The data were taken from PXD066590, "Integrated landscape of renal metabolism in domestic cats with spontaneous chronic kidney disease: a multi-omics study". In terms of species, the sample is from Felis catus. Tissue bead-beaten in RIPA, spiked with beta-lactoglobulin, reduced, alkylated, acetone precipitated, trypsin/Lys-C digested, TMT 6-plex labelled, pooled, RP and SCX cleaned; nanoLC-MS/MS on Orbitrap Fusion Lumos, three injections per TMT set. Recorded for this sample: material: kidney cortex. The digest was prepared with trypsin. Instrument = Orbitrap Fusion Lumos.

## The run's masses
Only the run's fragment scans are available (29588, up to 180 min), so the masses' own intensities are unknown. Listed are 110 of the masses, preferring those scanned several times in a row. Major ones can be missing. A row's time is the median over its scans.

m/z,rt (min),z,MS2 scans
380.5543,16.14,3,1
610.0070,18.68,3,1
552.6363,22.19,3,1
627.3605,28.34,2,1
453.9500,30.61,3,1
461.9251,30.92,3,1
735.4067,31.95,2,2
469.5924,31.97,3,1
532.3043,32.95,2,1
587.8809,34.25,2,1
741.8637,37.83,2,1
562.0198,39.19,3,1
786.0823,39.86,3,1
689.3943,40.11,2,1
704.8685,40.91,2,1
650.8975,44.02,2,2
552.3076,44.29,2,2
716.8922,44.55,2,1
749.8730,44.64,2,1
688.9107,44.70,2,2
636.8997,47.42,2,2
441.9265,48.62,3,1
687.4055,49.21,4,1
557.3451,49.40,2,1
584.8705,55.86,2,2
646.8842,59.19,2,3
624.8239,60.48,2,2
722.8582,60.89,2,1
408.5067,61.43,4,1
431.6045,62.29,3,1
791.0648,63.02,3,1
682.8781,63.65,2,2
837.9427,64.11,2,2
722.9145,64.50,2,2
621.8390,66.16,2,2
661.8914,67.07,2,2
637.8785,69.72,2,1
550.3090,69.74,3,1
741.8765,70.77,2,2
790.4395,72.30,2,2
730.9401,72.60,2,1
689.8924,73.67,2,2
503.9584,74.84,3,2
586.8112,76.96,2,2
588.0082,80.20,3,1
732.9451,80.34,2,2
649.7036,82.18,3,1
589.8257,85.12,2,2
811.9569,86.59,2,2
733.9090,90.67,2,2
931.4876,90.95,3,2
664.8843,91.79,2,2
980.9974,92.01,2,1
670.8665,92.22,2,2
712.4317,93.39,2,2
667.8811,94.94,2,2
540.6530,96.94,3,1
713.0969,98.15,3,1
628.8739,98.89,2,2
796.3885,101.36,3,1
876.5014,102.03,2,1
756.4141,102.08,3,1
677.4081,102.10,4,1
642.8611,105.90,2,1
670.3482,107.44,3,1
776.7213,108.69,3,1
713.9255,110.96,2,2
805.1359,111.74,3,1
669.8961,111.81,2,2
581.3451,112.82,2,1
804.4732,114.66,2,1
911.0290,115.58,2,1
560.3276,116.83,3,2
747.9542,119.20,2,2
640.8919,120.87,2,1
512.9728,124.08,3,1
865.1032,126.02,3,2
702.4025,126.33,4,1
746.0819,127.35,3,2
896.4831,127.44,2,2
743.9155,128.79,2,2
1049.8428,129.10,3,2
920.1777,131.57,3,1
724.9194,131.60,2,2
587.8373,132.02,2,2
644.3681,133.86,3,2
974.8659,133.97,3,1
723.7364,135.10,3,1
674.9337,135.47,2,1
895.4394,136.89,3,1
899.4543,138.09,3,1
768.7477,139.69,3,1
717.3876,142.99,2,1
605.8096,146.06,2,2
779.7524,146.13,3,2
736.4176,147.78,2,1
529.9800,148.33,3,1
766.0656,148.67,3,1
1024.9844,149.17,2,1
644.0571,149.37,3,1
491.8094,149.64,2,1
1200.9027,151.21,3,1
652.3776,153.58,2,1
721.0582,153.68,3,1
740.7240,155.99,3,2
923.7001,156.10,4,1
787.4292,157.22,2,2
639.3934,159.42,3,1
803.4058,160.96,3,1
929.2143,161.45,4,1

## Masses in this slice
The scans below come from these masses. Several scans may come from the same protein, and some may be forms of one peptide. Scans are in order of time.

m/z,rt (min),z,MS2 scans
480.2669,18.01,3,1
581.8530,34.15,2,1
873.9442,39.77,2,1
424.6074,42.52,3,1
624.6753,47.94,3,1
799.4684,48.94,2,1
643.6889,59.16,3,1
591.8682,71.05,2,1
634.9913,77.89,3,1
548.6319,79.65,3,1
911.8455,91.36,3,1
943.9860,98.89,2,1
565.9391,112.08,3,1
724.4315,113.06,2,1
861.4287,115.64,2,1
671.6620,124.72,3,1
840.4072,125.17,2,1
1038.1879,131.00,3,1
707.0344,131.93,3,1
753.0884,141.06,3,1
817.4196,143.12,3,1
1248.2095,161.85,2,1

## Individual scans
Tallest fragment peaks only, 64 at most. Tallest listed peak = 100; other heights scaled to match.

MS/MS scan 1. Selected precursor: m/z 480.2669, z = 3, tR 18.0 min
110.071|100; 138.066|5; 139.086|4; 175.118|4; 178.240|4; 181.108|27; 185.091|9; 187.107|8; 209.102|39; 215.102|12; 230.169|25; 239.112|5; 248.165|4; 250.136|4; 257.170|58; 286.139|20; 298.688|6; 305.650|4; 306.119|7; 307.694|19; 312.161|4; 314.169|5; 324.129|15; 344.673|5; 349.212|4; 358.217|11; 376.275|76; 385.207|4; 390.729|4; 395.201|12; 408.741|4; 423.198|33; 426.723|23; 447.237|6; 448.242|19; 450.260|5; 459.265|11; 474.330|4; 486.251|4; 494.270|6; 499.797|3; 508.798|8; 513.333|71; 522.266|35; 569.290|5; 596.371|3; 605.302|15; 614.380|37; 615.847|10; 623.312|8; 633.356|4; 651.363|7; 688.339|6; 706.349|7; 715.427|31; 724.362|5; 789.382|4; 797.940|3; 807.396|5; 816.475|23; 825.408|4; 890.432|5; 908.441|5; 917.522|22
Proposed sequence: HADVVTTTTHK[+229.1629]
Match probability: 99%
Other candidates: none
Source protein: Serine hydroxymethyltransferase (SHMT2, A0ABI7YGU1)
Peak annotations: {"imm. H": 110.071, "y1": 376.275, "y2": 513.333, "y2++": 257.170, "b2": 209.102, "y3": 614.380, "b5": 522.266, "b4": 423.198, "y4": 715.427, "a2": 181.108, "tag ion": 230.169, "y5": 816.475, "y6": 917.522, "int. ADV": 286.139, "y3++": 307.694, "b6-H2O": 605.302, "b3": 324.129, "int. DV": 215.102, "a4": 395.201, "y6++": 459.265, "y4++": 358.217, "y9++": 615.847, "int. DV-CO": 187.107, "y7++": 508.798, "b6": 623.312, "b3-H2O": 306.119, "b7-H2O": 706.349, "y10++": 651.363, "a5": 494.270, "y3-H2O++": 298.688, "b8-H2O": 807.396, "b9-H2O": 908.441, "int. DVV": 314.169, "int. TH": 239.112, "y6-H2O++": 450.260, "b7": 724.362, "b6++": 312.161, "y5++": 408.741, "b8": 825.408, "y4-H2O++": 349.212, "int. ADVV": 385.207, "y7-H2O++": 499.797, "y3-H2O": 596.371}

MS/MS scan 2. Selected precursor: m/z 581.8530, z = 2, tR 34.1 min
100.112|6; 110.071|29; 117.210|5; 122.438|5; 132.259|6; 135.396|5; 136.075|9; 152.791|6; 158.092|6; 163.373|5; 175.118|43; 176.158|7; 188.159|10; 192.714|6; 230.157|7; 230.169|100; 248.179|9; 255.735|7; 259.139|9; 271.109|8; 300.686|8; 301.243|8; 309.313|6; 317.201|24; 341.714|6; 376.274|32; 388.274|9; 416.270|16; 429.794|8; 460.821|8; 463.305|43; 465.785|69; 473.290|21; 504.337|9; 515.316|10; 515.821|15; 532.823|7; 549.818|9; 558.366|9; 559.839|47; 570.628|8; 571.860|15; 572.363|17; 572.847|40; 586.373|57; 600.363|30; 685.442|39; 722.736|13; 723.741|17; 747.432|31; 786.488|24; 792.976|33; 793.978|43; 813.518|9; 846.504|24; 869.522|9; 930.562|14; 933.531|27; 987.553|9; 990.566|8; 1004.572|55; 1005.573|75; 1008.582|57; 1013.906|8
Proposed sequence: [+229.1629]-SVGIVTTTR
Match probability: 99%
Other candidates: none
Source protein: Alkaline phosphatase, tissue-nonspecific isozyme (ALPL, Q29486)
Peak annotations: {"tag ion": 230.169, "b4": 586.373, "y1": 175.118, "prec-H2O++": 572.847, "b5": 685.442, "y7": 747.432, "y8": 846.504, "b1": 317.201, "b6": 786.488, "b3": 473.290, "b2": 416.270, "y2-NH3": 259.139, "a2": 388.274, "b7-H2O": 869.522, "y1-NH3": 158.092}

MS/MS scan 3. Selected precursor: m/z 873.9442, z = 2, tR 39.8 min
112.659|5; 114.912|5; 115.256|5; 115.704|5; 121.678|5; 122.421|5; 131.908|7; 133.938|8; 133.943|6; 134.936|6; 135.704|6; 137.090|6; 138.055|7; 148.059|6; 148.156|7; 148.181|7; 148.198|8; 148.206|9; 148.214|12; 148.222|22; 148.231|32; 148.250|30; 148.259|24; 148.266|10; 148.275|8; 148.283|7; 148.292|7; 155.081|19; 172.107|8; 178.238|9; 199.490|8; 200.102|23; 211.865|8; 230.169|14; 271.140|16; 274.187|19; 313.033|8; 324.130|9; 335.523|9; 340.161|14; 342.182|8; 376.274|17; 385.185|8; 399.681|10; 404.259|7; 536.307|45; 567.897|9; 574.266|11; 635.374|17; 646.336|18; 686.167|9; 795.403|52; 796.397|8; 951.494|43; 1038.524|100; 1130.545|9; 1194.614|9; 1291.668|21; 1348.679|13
Proposed sequence: AGAAAGGPGVSGVC[+57.0215]VC[+57.0215]K[+229.1629]
Match probability: 99%
Other candidates: none
Source protein: Insulin like growth factor binding protein 7 (IGFBP7, A0ABI7VZ35)
Peak annotations: {"y7": 1038.524, "y4": 795.403, "y2": 536.307, "y6": 951.494, "b3": 200.102, "y10": 1291.668, "int. GP": 155.081, "y10++": 646.336, "y3": 635.374, "y1": 376.274, "b4": 271.140, "tag ion": 230.169, "y11": 1348.679, "y9": 1194.614, "a3": 172.107, "b11": 796.397}

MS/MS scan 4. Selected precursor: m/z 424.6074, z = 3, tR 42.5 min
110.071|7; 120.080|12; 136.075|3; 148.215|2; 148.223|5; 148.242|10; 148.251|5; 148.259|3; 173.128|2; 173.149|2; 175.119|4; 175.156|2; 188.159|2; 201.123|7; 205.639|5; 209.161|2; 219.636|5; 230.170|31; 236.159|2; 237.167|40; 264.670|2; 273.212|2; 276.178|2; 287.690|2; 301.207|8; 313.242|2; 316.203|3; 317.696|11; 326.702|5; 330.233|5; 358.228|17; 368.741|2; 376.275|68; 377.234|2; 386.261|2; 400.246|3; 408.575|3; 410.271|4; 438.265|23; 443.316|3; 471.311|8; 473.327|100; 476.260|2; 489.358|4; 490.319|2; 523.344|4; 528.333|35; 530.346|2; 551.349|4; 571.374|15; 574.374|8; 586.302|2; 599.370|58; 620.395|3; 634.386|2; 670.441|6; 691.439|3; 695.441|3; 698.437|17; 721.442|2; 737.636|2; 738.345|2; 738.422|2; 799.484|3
Proposed sequence: [+229.1629]-QLGAVTPK[+229.1629]
Match probability: 99%
Other candidates: none
Source protein: SEC14 like lipid binding 2 (SEC14L2, A0ABI7YGJ0)
Peak annotations: {"y2": 473.327, "y1": 376.275, "b4": 599.370, "y2++": 237.167, "b3": 528.333, "tag ion": 230.170, "b5": 698.437, "b1": 358.228, "a4": 571.374, "b2": 471.311, "y3": 574.374, "int. VT": 201.123, "a5": 670.441, "a1": 330.233, "b6": 799.484, "a2": 443.316, "int. VT-CO": 173.128, "y3++": 287.690}

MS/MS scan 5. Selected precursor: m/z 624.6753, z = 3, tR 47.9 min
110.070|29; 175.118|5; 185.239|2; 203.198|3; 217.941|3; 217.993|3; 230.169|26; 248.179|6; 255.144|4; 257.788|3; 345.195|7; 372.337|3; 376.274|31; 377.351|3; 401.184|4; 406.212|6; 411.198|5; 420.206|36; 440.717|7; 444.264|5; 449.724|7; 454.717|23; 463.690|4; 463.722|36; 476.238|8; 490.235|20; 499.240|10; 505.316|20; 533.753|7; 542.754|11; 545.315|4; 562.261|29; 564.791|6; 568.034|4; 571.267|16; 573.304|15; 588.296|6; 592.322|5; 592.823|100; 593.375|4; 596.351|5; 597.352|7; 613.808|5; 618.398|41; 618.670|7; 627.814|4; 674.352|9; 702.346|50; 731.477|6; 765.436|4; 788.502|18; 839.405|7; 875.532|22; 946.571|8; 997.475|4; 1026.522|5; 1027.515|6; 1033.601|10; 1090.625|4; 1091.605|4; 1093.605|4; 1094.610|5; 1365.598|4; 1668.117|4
Proposed sequence: [+229.1629]-DVEEHSASGILEK[+229.1629]
Match probability: 99%
Other candidates: none
Source protein: Anion exchange protein (SLC4A1, A0ABI7ZBZ1)
Peak annotations: {"b4": 702.346, "y3": 618.398, "b6++": 463.722, "b5++": 420.206, "y1": 376.274, "b9-H2O++": 562.261, "imm. H": 110.070, "tag ion": 230.169, "b6-H2O++": 454.717, "y6": 875.532, "y2": 505.316, "b7-H2O++": 490.235, "y5": 788.502, "b9++": 571.267, "b3": 573.304, "b8++": 542.754, "b7++": 499.240, "y8": 1033.601, "a4": 674.352, "y7": 946.571, "prec-H2O+++": 618.670, "b8-H2O++": 533.753, "b5": 839.405, "b1": 345.195, "y4": 731.477, "b2": 444.264, "b5-H2O++": 411.198, "a3": 545.315, "b10++": 627.814, "b7": 997.475}

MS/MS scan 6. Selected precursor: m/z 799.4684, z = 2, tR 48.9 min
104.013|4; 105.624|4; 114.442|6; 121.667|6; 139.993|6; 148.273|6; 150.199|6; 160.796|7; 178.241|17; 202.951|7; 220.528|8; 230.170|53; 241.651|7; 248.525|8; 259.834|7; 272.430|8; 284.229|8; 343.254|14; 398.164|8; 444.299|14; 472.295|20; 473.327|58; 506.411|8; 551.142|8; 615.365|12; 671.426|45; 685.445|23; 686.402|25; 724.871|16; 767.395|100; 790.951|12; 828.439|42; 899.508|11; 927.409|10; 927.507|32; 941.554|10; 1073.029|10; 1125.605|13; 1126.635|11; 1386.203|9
Proposed sequence: [+229.1629]-LEGQGNVPTPK[+229.1629]
Match probability: 99%
Other candidates: none
Source protein: SGT1 homolog, MIS12 kinetochore complex assembly cochaperone (SUGT1, A0ABI7YR46)
Peak annotations: {"y2": 473.327, "tag ion": 230.170, "y4": 671.426, "b6": 828.439, "b7": 927.507, "b2": 472.295, "a2": 444.299, "b1": 343.254, "b9": 1125.605, "prec-NH3++": 790.951, "a7": 899.508, "y9": 1126.635, "y7": 941.554}

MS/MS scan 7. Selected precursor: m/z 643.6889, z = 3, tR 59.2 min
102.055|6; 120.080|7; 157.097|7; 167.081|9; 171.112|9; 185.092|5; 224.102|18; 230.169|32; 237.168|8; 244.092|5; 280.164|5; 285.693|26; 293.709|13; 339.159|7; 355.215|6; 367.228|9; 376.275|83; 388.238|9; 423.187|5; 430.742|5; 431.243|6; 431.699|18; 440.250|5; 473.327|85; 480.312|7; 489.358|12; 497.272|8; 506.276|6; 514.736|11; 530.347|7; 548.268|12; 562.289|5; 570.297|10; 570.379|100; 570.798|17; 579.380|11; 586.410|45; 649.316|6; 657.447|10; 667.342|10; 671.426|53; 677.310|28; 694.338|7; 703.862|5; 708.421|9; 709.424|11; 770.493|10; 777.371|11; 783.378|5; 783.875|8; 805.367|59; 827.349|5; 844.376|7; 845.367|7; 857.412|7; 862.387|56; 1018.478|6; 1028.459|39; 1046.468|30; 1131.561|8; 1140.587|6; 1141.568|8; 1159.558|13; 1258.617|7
Proposed sequence: [+229.1629]-GTC[+57.0215]EQGPSIVTPPK[+229.1629]
Match probability: 99%
Other candidates: none
Source protein: Insulin like growth factor binding protein 7 (IGFBP7, A0ABI7VZ35)
Peak annotations: {"y3": 570.379, "y2": 473.327, "y1": 376.275, "b5": 805.367, "b6": 862.387, "y4": 671.426, "b8-H2O": 1028.459, "tag ion": 230.169, "b8": 1046.468, "b4": 677.310, "y3++": 285.693, "b9": 1159.558, "b3": 548.268, "a5": 777.371, "y5": 770.493, "b2": 388.238, "int. PS-H2O": 167.081, "a9": 1131.561, "y2++": 237.168, "b6-NH3": 845.367, "int. PS-CO": 157.097, "b10": 1258.617, "b6-H2O": 844.376, "a8": 1018.478, "a4": 649.316, "imm. E": 102.055, "int. PS": 185.092}
Probably co-isolated: [+229.1629]-HLVESTNEMAPLK[+229.1629] [z=3] - b2 480.312, y2 489.358, b3 579.380, y3 586.410, y4 657.447, b4 708.421

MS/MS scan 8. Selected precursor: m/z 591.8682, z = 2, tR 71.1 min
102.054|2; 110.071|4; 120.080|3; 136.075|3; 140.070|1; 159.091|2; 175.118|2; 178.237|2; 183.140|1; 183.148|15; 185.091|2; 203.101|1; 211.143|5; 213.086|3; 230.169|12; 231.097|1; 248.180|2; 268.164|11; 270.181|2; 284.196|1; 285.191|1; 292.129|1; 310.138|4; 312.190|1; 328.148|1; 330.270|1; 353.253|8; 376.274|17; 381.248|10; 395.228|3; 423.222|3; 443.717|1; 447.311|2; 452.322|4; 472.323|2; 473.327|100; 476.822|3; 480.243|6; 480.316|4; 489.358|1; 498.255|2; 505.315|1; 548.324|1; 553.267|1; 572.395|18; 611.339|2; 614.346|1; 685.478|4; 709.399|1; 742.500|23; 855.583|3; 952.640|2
Proposed sequence: ETPIGLVPK[+229.1629]
Match probability: 99%
Other candidates: none
Source protein: phosphoenolpyruvate carboxykinase (GTP) (PCK2, A0ABI7ZXR9)
Peak annotations: {"y2": 473.327, "y5": 742.500, "y3": 572.395, "y1": 376.274, "int. PI-CO": 183.148, "tag ion": 230.169, "int. PIG": 268.164, "int. PIGL": 381.248, "b5-H2O": 480.243, "int. PI": 211.143, "int. PIGLV": 480.316, "b3-H2O": 310.138, "y4": 685.478, "b4-H2O": 423.222, "b2-H2O": 213.086, "y6": 855.583, "y7++": 476.822, "b5": 498.255, "y7": 952.640, "b6": 611.339, "int. GLV": 270.181, "a1": 102.054, "a2": 203.101, "int. IGL": 284.196, "b2": 231.097, "int. TPI": 312.190, "b3": 328.148}

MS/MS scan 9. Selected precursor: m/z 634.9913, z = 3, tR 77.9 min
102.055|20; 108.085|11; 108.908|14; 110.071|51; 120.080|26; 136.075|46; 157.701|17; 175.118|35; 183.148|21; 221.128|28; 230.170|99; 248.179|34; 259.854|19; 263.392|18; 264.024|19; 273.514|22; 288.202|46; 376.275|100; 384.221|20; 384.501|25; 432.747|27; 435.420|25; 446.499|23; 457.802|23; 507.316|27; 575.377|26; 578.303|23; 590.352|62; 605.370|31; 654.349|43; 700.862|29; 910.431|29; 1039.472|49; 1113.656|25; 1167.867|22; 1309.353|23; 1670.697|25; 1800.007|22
Proposed sequence: [+229.1629]-YEATSEEPIM[+15.9949]MK[+229.1629]
Match probability: 98%
Other candidates: none
Source protein: N-acetyltaurine hydrolase (PTER, A0ABI7YS32)
Peak annotations: {"y1": 376.275, "tag ion": 230.170, "y3-CH4SO": 590.352, "b7": 1039.472, "imm. Y": 136.075, "y3": 654.349, "b6": 910.431, "y2": 507.316, "y5++": 432.747, "imm. E": 102.055, "y4++": 384.221}

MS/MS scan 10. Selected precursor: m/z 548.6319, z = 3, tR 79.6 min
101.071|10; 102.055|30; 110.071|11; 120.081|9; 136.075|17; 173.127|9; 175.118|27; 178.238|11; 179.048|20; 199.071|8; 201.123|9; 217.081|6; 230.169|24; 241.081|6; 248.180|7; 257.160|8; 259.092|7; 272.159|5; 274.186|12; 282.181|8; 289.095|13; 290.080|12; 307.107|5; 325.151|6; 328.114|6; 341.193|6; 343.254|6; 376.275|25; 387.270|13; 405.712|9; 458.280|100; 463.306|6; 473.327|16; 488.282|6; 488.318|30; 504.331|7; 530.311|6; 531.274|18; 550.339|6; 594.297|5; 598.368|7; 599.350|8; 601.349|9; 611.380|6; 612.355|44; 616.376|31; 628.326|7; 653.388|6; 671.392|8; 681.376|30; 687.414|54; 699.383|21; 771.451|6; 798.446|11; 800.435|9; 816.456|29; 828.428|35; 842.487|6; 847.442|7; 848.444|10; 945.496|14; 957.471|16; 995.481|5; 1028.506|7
Proposed sequence: [+229.1629]-LDPGSEEAQTLVR
Match probability: 99%
Other candidates: none
Source protein: Elongation factor 1-gamma (A0ABI8ARM0)
Peak annotations: {"b2": 458.280, "y6": 687.414, "b4": 612.355, "b6": 828.428, "y5": 616.376, "y4": 488.318, "b5-H2O": 681.376, "imm. E": 102.055, "y7": 816.456, "y1": 175.118, "tag ion": 230.169, "b5": 699.383, "b7": 957.471, "y8": 945.496, "y3": 387.270, "y2": 274.186, "y7-H2O": 798.446, "imm. Q": 101.071, "a6": 800.435, "int. SE-H2O": 199.071, "a5": 671.392, "y2-NH3": 257.160, "y5-NH3": 599.350, "int. EE": 259.092, "y5-H2O": 598.368, "b8": 1028.506, "b1": 343.254, "int. SE": 217.081, "int. EE-H2O": 241.081}

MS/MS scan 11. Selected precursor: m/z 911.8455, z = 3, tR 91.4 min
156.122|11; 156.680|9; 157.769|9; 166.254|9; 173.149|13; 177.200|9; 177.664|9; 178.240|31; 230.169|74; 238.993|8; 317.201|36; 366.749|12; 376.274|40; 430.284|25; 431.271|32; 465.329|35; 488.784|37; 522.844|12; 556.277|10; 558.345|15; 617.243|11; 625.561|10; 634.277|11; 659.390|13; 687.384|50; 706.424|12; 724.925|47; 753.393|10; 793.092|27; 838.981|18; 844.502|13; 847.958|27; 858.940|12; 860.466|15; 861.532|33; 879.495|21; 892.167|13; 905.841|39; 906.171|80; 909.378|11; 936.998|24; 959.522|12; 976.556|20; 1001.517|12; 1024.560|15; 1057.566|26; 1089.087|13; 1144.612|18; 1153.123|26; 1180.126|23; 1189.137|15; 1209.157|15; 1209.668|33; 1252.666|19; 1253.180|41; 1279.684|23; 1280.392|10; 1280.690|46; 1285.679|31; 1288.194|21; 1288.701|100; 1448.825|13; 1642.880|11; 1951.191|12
Proposed sequence: [+229.1629]-SIQEIQELDK[+229.1629]DDESLRK[+229.1629]
Match probability: 99%
Other candidates: none
Source protein: Rho GDP-dissociation inhibitor 1 (ARHGDIA, A0ABI7YR66)
Peak annotations: {"prec-NH3+++": 906.171, "tag ion": 230.169, "b4": 687.384, "y8++": 724.925, "y1": 376.274, "prec-H2O+++": 905.841, "y6++": 488.784, "b1": 317.201, "y5": 861.532, "y16++ isotope": 1209.668, "y5++": 431.271, "b9": 1285.679, "b7": 1057.566, "b2": 430.284, "b12++": 936.998, "b11++": 879.495, "y6": 976.556, "y10++": 838.981, "y16++": 1209.157, "b3": 558.345, "a4": 659.390, "y5-NH3": 844.502, "b13++": 1001.517, "y4++": 366.749, "y6-NH3": 959.522}

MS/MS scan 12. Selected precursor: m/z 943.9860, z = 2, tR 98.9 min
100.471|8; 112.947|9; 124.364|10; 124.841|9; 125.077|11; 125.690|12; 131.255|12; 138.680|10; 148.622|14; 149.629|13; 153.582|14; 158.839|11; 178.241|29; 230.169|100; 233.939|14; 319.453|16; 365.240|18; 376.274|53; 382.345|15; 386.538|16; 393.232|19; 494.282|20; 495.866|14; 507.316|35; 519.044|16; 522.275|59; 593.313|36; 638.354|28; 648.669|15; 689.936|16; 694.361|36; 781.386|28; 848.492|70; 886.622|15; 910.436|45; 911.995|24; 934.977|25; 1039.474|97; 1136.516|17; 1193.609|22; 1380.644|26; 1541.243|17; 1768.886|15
Compared with scan 9, this peptide measures about 15.99 Da lighter. Recurring here: that scan's b6, b7, y1 and y2. Moved by the same mass: scan 9's y3 to 638.354.
Proposed sequence: [+229.1629]-YEATSEEPIMMK[+229.1629]
Match probability: 99%
Other candidates: none
Source protein: N-acetyltaurine hydrolase (PTER, A0ABI7YS32)
Peak annotations: {"tag ion": 230.169, "b7": 1039.474, "y5": 848.492, "b2": 522.275, "y1": 376.274, "b6": 910.436, "b3": 593.313, "b4": 694.361, "y2": 507.316, "b5": 781.386, "y3": 638.354, "b10": 1380.644, "prec-H2O++": 934.977, "y8": 1193.609, "a2": 494.282, "b1": 393.232, "a1": 365.240, "b8": 1136.516}

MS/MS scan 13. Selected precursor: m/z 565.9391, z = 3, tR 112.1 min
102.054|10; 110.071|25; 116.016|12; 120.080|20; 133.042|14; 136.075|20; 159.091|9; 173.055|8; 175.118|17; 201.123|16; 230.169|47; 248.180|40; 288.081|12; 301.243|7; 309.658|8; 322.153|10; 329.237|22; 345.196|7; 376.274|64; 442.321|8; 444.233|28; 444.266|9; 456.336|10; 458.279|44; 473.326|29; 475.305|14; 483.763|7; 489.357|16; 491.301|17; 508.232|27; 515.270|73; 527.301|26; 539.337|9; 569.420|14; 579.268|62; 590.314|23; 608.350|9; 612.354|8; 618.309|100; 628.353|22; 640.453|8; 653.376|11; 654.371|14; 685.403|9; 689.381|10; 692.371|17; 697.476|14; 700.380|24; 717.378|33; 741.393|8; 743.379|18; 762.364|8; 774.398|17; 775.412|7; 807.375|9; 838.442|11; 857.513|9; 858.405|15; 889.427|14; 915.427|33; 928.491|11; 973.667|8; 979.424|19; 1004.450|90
Proposed sequence: [+229.1629]-VEC[+57.0215]VGDDIAWM[+15.9949]R
Match probability: 99%
Other candidates: none
Source protein: phosphoenolpyruvate carboxykinase (GTP) (PCK2, A0ABI7ZXR9)
Peak annotations: {"b3": 618.309, "b7": 1004.450, "y4-CH4SO": 515.270, "y4": 579.268, "tag ion": 230.169, "b2": 458.279, "b4": 717.378, "y8-CH4SO": 915.427, "y3-CH4SO": 444.233, "y3": 508.232, "a3": 590.314, "b1": 329.237, "y5-CH4SO": 628.353, "y8": 979.424, "y6-CH4SO": 743.379, "y1": 175.118, "b5": 774.398, "y7-CH4SO": 858.405, "b6": 889.427, "imm. C(cam)": 133.042, "int. GDD": 288.081, "y2": 322.153, "imm. E": 102.054, "a4": 689.381, "y6": 807.375, "imm. W": 159.091, "a1": 301.243}

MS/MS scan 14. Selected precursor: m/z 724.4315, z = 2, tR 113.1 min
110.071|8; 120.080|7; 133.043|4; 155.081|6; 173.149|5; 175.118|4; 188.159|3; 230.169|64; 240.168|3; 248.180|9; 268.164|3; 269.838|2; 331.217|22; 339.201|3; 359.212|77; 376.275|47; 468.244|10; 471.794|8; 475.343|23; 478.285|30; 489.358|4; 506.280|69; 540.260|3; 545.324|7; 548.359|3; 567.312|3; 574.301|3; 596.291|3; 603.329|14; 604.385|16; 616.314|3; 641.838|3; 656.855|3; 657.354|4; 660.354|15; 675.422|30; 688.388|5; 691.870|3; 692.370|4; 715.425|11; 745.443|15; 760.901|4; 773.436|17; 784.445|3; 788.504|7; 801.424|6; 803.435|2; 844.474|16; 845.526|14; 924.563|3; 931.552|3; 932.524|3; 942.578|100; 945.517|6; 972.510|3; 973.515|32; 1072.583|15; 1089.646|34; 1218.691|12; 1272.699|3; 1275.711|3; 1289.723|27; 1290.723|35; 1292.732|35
Proposed sequence: [+229.1629]-EFPGLAEVK[+229.1629]
Match probability: 99%
Other candidates: none
Source protein: protein disulfide-isomerase (TXNDC5, A0ABI7XHH0)
Peak annotations: {"y7": 942.578, "b1": 359.212, "b2": 506.280, "tag ion": 230.169, "y1": 376.275, "y8": 1089.646, "b7": 973.515, "a2": 478.285, "y4": 675.422, "y2": 475.343, "a1": 331.217, "b5": 773.436, "y3": 604.385, "b6": 844.474, "b4": 660.354, "a5": 745.443, "b8": 1072.583, "b3": 603.329, "y6": 845.526, "prec-H2O++": 715.425, "int. PGLAE": 468.244, "y7++": 471.794, "y5": 788.504, "imm. F": 120.080, "y8++": 545.324, "int. PG": 155.081, "a7": 945.517, "int. PGLA": 339.201, "y7-H2O": 924.563, "int. PGLAEV": 567.312, "int. PGL": 268.164}

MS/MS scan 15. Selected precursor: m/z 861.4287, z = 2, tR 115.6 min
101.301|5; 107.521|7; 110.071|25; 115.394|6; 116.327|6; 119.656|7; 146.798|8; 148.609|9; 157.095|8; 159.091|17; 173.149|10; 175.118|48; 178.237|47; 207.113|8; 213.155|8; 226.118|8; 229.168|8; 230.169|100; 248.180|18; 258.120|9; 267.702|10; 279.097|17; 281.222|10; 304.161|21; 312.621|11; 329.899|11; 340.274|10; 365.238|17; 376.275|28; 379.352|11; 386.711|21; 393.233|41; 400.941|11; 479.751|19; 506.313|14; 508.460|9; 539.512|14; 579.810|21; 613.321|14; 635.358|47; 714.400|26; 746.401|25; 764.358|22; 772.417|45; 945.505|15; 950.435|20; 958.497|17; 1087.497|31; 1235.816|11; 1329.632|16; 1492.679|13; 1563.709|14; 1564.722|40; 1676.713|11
Proposed sequence: [+229.1629]-YLEHWLSMEER
Match probability: 99%
Other candidates: none
Source protein: phosphoenolpyruvate carboxykinase (GTP) (PCK2, A0ABI7ZXR9)
Peak annotations: {"tag ion": 230.169, "y1": 175.118, "b3": 635.358, "b4": 772.417, "b1": 393.233, "y8": 1087.497, "imm. H": 110.071, "y6": 764.358, "b7++": 579.810, "y2": 304.161, "y7": 950.435, "b5++": 479.751, "imm. W": 159.091, "a1": 365.238, "b5": 958.497, "y10": 1329.632, "b2": 506.313}

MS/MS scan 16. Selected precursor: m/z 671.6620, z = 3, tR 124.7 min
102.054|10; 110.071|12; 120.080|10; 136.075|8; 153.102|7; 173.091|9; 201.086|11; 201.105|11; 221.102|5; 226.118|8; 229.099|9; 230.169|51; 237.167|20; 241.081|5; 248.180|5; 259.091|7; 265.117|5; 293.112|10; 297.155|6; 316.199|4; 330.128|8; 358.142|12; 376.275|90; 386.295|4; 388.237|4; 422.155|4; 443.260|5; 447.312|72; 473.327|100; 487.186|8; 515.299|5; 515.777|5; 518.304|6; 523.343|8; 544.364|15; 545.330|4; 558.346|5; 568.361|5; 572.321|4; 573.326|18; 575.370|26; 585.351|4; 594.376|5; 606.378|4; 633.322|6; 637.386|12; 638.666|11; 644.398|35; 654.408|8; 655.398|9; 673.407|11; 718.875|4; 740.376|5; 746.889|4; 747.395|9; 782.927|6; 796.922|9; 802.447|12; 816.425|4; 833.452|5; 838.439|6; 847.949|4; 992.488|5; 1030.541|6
Proposed sequence: AEEYEFLTPMEEAPK[+229.1629]
Match probability: 99%
Other candidates: none
Source protein: Rho GDP-dissociation inhibitor 1 (ARHGDIA, A0ABI7YR66)
Peak annotations: {"y2": 473.327, "y1": 376.275, "tag ion": 230.169, "y2++": 237.167, "y3": 544.364, "int. PME": 358.142, "y5": 802.447, "b2": 201.086, "y4": 673.407, "imm. E": 102.054, "imm. F": 120.080, "a2": 173.091, "y4-H2O": 655.398, "int. PMEE": 487.186, "b3": 330.128, "imm. Y": 136.075, "y7": 1030.541, "y7++": 515.777, "int. EEY": 422.155}

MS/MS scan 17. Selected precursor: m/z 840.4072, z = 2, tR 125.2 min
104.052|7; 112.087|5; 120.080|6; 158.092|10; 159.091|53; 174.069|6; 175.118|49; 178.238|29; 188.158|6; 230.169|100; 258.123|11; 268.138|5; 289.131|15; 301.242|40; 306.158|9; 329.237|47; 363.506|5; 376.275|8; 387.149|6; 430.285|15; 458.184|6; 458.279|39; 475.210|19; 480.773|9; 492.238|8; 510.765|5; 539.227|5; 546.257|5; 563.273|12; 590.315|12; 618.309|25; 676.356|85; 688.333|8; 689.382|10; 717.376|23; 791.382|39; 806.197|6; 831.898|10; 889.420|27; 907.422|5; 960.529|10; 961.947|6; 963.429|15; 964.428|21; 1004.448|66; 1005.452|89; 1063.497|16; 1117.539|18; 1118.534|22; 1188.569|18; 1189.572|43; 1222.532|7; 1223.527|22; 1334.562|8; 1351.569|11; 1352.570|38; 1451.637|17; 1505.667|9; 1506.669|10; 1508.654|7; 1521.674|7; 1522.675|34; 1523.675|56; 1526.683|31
Relative to scan 13, this peptide measures about 16.00 Da lighter. Recurring here: scan 13's b1, b2, b3, b4, b6, b7 and y1. Shifted by that mass: scan 13's y2 to 306.158, y3 to 492.238, y4 to 563.273, y6 to 791.382, y8 to 963.429.
Proposed sequence: [+229.1629]-VEC[+57.0215]VGDDIAWMR
Match probability: 99%
Other candidates: none
Source protein: phosphoenolpyruvate carboxykinase (GTP) (PCK2, A0ABI7ZXR9)
Peak annotations: {"tag ion": 230.169, "y5": 676.356, "b7": 1004.448, "imm. W": 159.091, "y1": 175.118, "b1": 329.237, "a1": 301.242, "y6": 791.382, "b2": 458.279, "b6": 889.420, "b3": 618.309, "b4": 717.376, "b8 isotope": 1118.534, "y3-NH3": 475.210, "b9": 1188.569, "b8": 1117.539, "a2": 430.285, "y8": 963.429, "y2-NH3": 289.131, "y4": 563.273, "a3": 590.315, "int. AW": 258.123, "y11": 1351.569, "a4": 689.382, "prec-NH3++": 831.898, "y1-NH3": 158.092, "y2": 306.158, "y3": 492.238, "imm. M": 104.052, "y10": 1222.532, "int. VGDD": 387.149, "imm. R-NH3": 112.087}

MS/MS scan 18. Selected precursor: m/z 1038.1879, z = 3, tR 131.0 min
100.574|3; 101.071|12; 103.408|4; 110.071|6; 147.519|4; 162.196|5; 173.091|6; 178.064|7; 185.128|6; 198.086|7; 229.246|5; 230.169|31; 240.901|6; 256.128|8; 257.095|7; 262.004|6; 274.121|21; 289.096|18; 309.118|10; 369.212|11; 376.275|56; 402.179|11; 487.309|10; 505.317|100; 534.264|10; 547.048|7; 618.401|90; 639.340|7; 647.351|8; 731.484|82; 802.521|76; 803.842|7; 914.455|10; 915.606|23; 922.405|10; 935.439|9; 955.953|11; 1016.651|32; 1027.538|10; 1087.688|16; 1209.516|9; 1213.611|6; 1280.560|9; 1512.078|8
Proposed sequence: LC[+57.0215]QPEGIHIC[+57.0215]DGTEAENTATLALLEK[+229.1629]
Match probability: 90%
Other candidates: none
Source protein: phosphoenolpyruvate carboxykinase (GTP) (PCK2, A0ABI7ZXR9)
Peak annotations: {"y2": 505.317, "y3": 618.401, "y4": 731.484, "y5": 802.521, "y1": 376.275, "y7": 1016.651, "tag ion": 230.169, "y6": 915.606, "b2": 274.121, "int. C[+57.0215]Q": 289.096, "y8": 1087.688, "imm. Q": 101.071, "b3": 402.179, "y2-H2O": 487.309, "int. PEGIH": 534.264, "b8": 935.439, "int. PEGIHI": 647.351, "int. LA": 185.128, "int. TA": 173.091, "imm. H": 110.071}

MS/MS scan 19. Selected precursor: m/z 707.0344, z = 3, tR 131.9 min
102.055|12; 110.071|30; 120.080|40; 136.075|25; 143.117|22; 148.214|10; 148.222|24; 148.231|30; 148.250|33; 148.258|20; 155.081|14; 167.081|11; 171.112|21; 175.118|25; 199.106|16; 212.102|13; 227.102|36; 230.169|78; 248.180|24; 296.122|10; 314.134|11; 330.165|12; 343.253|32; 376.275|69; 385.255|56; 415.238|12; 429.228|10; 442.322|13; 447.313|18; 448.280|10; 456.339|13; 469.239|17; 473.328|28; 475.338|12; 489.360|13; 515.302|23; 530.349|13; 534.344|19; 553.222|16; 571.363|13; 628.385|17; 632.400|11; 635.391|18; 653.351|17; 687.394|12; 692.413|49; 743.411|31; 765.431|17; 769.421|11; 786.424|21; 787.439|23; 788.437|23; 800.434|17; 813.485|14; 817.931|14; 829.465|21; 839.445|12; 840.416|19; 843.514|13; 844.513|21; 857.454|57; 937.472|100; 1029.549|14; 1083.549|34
Proposed sequence: [+229.1629]-GLDLN[+0.9840]GGPEVPGGPEDPLR
Match probability: 99%
Other candidates: none
Source protein: Anion exchange protein (SLC4A1, A0ABI7ZBZ1)
Peak annotations: {"y9": 937.472, "tag ion": 230.169, "b7": 857.454, "y3": 385.255, "b9": 1083.549, "b5": 743.411, "y1": 175.118, "b3": 515.302, "a7": 829.465, "y8": 840.416, "y9++": 469.239, "b4": 628.385, "b6": 800.434, "int. PGGPED": 553.222, "int. GGP": 212.102, "imm. E": 102.055, "b7-H2O": 839.445}

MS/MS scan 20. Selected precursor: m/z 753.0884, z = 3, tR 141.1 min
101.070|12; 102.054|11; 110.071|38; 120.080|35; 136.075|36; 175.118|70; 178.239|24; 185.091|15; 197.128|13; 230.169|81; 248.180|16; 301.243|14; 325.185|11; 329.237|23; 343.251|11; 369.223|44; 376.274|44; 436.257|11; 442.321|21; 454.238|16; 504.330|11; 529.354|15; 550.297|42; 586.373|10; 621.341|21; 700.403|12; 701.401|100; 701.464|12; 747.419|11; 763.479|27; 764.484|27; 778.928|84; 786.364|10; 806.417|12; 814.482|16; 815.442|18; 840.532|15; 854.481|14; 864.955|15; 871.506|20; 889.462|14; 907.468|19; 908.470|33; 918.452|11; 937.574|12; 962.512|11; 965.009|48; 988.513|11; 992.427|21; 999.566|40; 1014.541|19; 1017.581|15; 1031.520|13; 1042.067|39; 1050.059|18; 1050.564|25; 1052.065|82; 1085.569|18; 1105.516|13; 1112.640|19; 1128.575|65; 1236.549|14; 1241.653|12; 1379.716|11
Proposed sequence: [+229.1629]-VLSGDLGQLPAGVRDFVER
Match probability: 99%
Other candidates: none
Source protein: phosphoenolpyruvate carboxykinase (GTP) (PCK2, A0ABI7ZXR9)
Peak annotations: {"b5": 701.401, "y14++": 778.928, "tag ion": 230.169, "y1": 175.118, "y10-NH3": 1128.575, "y18++": 965.009, "y4": 550.297, "b8": 999.566, "b18++": 1042.067, "imm. F": 120.080, "y17++": 908.470, "b1": 329.237, "b2": 442.321, "b7": 871.506, "b9": 1112.640, "b6": 814.482, "y16++": 864.955, "b3": 529.354, "b15++": 854.481, "a1": 301.243, "y9-NH3": 1031.520, "y11-NH3": 1241.653, "imm. Q": 101.070, "int. PAGV": 325.185, "imm. E": 102.054, "b4": 586.373}

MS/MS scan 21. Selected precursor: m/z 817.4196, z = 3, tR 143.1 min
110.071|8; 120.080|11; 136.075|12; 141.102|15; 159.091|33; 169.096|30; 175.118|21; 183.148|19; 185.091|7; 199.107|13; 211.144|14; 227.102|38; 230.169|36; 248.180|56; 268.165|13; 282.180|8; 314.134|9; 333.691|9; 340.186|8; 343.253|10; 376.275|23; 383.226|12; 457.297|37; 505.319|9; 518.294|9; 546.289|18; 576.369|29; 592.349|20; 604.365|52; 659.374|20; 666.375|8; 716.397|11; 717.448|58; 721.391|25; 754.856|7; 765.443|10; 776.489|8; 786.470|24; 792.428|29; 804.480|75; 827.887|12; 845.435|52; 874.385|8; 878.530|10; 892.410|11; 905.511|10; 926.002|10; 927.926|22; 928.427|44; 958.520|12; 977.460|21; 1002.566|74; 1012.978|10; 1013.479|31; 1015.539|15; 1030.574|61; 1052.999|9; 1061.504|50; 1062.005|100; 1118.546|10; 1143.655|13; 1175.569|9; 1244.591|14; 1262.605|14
Proposed sequence: [+229.1629]-C[+57.0215]GVIGEIGC[+57.0215]SWPLAESEK[+229.1629]
Match probability: 99%
Other candidates: none
Source protein: N-acetyltaurine hydrolase (PTER, A0ABI7YS32)
Peak annotations: {"y7": 1002.566, "b6": 845.435, "tag ion": 230.169, "imm. W": 159.091, "y5": 792.428, "y4": 721.391, "y1": 376.275, "y3": 592.349, "b4": 659.374, "b3": 546.289, "b8": 1015.539, "b10-H2O": 1244.591, "b10": 1262.605, "b7": 958.520, "b5": 716.397, "y6": 905.511, "y2": 505.319, "b9": 1175.569, "a3": 518.294, "int. PLA": 282.180}

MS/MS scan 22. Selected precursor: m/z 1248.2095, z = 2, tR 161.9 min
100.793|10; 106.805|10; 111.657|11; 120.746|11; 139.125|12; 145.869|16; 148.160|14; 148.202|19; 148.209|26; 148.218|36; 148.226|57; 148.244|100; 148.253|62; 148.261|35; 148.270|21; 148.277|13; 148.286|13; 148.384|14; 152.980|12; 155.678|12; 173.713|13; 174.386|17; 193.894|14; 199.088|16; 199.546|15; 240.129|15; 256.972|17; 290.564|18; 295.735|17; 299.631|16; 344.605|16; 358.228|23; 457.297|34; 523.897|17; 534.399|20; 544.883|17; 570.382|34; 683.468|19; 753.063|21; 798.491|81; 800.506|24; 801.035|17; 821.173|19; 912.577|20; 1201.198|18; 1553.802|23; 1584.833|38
Proposed sequence: [+229.1629]-GAVLLDLPETSLAGVANQLLDR via the M+1 peak
Match probability: 60%
Other candidates: none
Source protein: Anion exchange protein (SLC4A1, A0ABI7ZBZ1), if the peptide is right
Peak annotations: {"b6": 798.491, "b3": 457.297, "b4": 570.382, "b2": 358.228, "b5": 683.468}

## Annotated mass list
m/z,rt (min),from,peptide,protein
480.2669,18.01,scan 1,HADVVTTTTHK[+229.1629],SHMT2
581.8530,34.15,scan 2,[+229.1629]-SVGIVTTTR,ALPL
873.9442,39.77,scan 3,AGAAAGGPGVSGVC[+57.0215]VC[+57.0215]K[+229.1629],IGFBP7
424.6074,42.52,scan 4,[+229.1629]-QLGAVTPK[+229.1629],SEC14L2
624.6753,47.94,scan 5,[+229.1629]-DVEEHSASGILEK[+229.1629],SLC4A1
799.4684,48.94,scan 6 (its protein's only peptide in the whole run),[+229.1629]-LEGQGNVPTPK[+229.1629],SUGT1 (rests on one peptide)
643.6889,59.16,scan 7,[+229.1629]-GTC[+57.0215]EQGPSIVTPPK[+229.1629],IGFBP7
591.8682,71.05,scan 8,ETPIGLVPK[+229.1629],PCK2
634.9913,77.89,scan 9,[+229.1629]-YEATSEEPIM[+15.9949]MK[+229.1629],PTER
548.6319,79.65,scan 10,[+229.1629]-LDPGSEEAQTLVR,Elongation factor 1-gamma (A0ABI8ARM0)
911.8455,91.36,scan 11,[+229.1629]-SIQEIQELDK[+229.1629]DDESLRK[+229.1629],ARHGDIA
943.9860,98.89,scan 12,[+229.1629]-YEATSEEPIMMK[+229.1629],PTER
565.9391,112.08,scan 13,[+229.1629]-VEC[+57.0215]VGDDIAWM[+15.9949]R,PCK2
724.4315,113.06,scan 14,[+229.1629]-EFPGLAEVK[+229.1629],TXNDC5
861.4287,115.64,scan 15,[+229.1629]-YLEHWLSMEER,PCK2
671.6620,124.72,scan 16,AEEYEFLTPMEEAPK[+229.1629],ARHGDIA
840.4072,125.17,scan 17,[+229.1629]-VEC[+57.0215]VGDDIAWMR,PCK2
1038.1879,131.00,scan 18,LC[+57.0215]QPEGIHIC[+57.0215]DGTEAENTATLALLEK[+229.1629],PCK2
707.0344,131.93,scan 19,[+229.1629]-GLDLN[+0.9840]GGPEVPGGPEDPLR,SLC4A1
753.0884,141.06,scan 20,[+229.1629]-VLSGDLGQLPAGVRDFVER,PCK2
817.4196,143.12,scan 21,[+229.1629]-C[+57.0215]GVIGEIGC[+57.0215]SWPLAESEK[+229.1629],PTER
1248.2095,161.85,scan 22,[+229.1629]-GAVLLDLPETSLAGVANQLLDR via the M+1 peak (uncertain),"SLC4A1, if the peptide is right"

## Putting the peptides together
- Scans 3 and 7: 2 peptides of Insulin like growth factor binding protein 7 (IGFBP7, A0ABI7VZ35). These scans cover residues 98-114 and 154-167 of its 282 residues.
- Scans 5 and 19: 2 peptides of Anion exchange protein (SLC4A1, A0ABI7ZBZ1). These scans cover residues 244-256 and 403-421 of its 960 residues. Scan 22 may belong here too.
- Scans 8, 13, 15, 17, 18 and 20: 5 peptides of phosphoenolpyruvate carboxykinase (GTP) (PCK2, A0ABI7ZXR9). These scans cover residues 32-50, 54-79, 323-334, 511-521 and 570-578 of its 640 residues.
- Scans 9, 12 and 21: 2 peptides of N-acetyltaurine hydrolase (PTER, A0ABI7YS32). These scans cover residues 59-70 and 179-196 of its 364 residues.
- Scans 11 and 16: 2 peptides of Rho GDP-dissociation inhibitor 1 (ARHGDIA, A0ABI7YR66). These scans cover residues 90-106 and 209-223 of its 260 residues.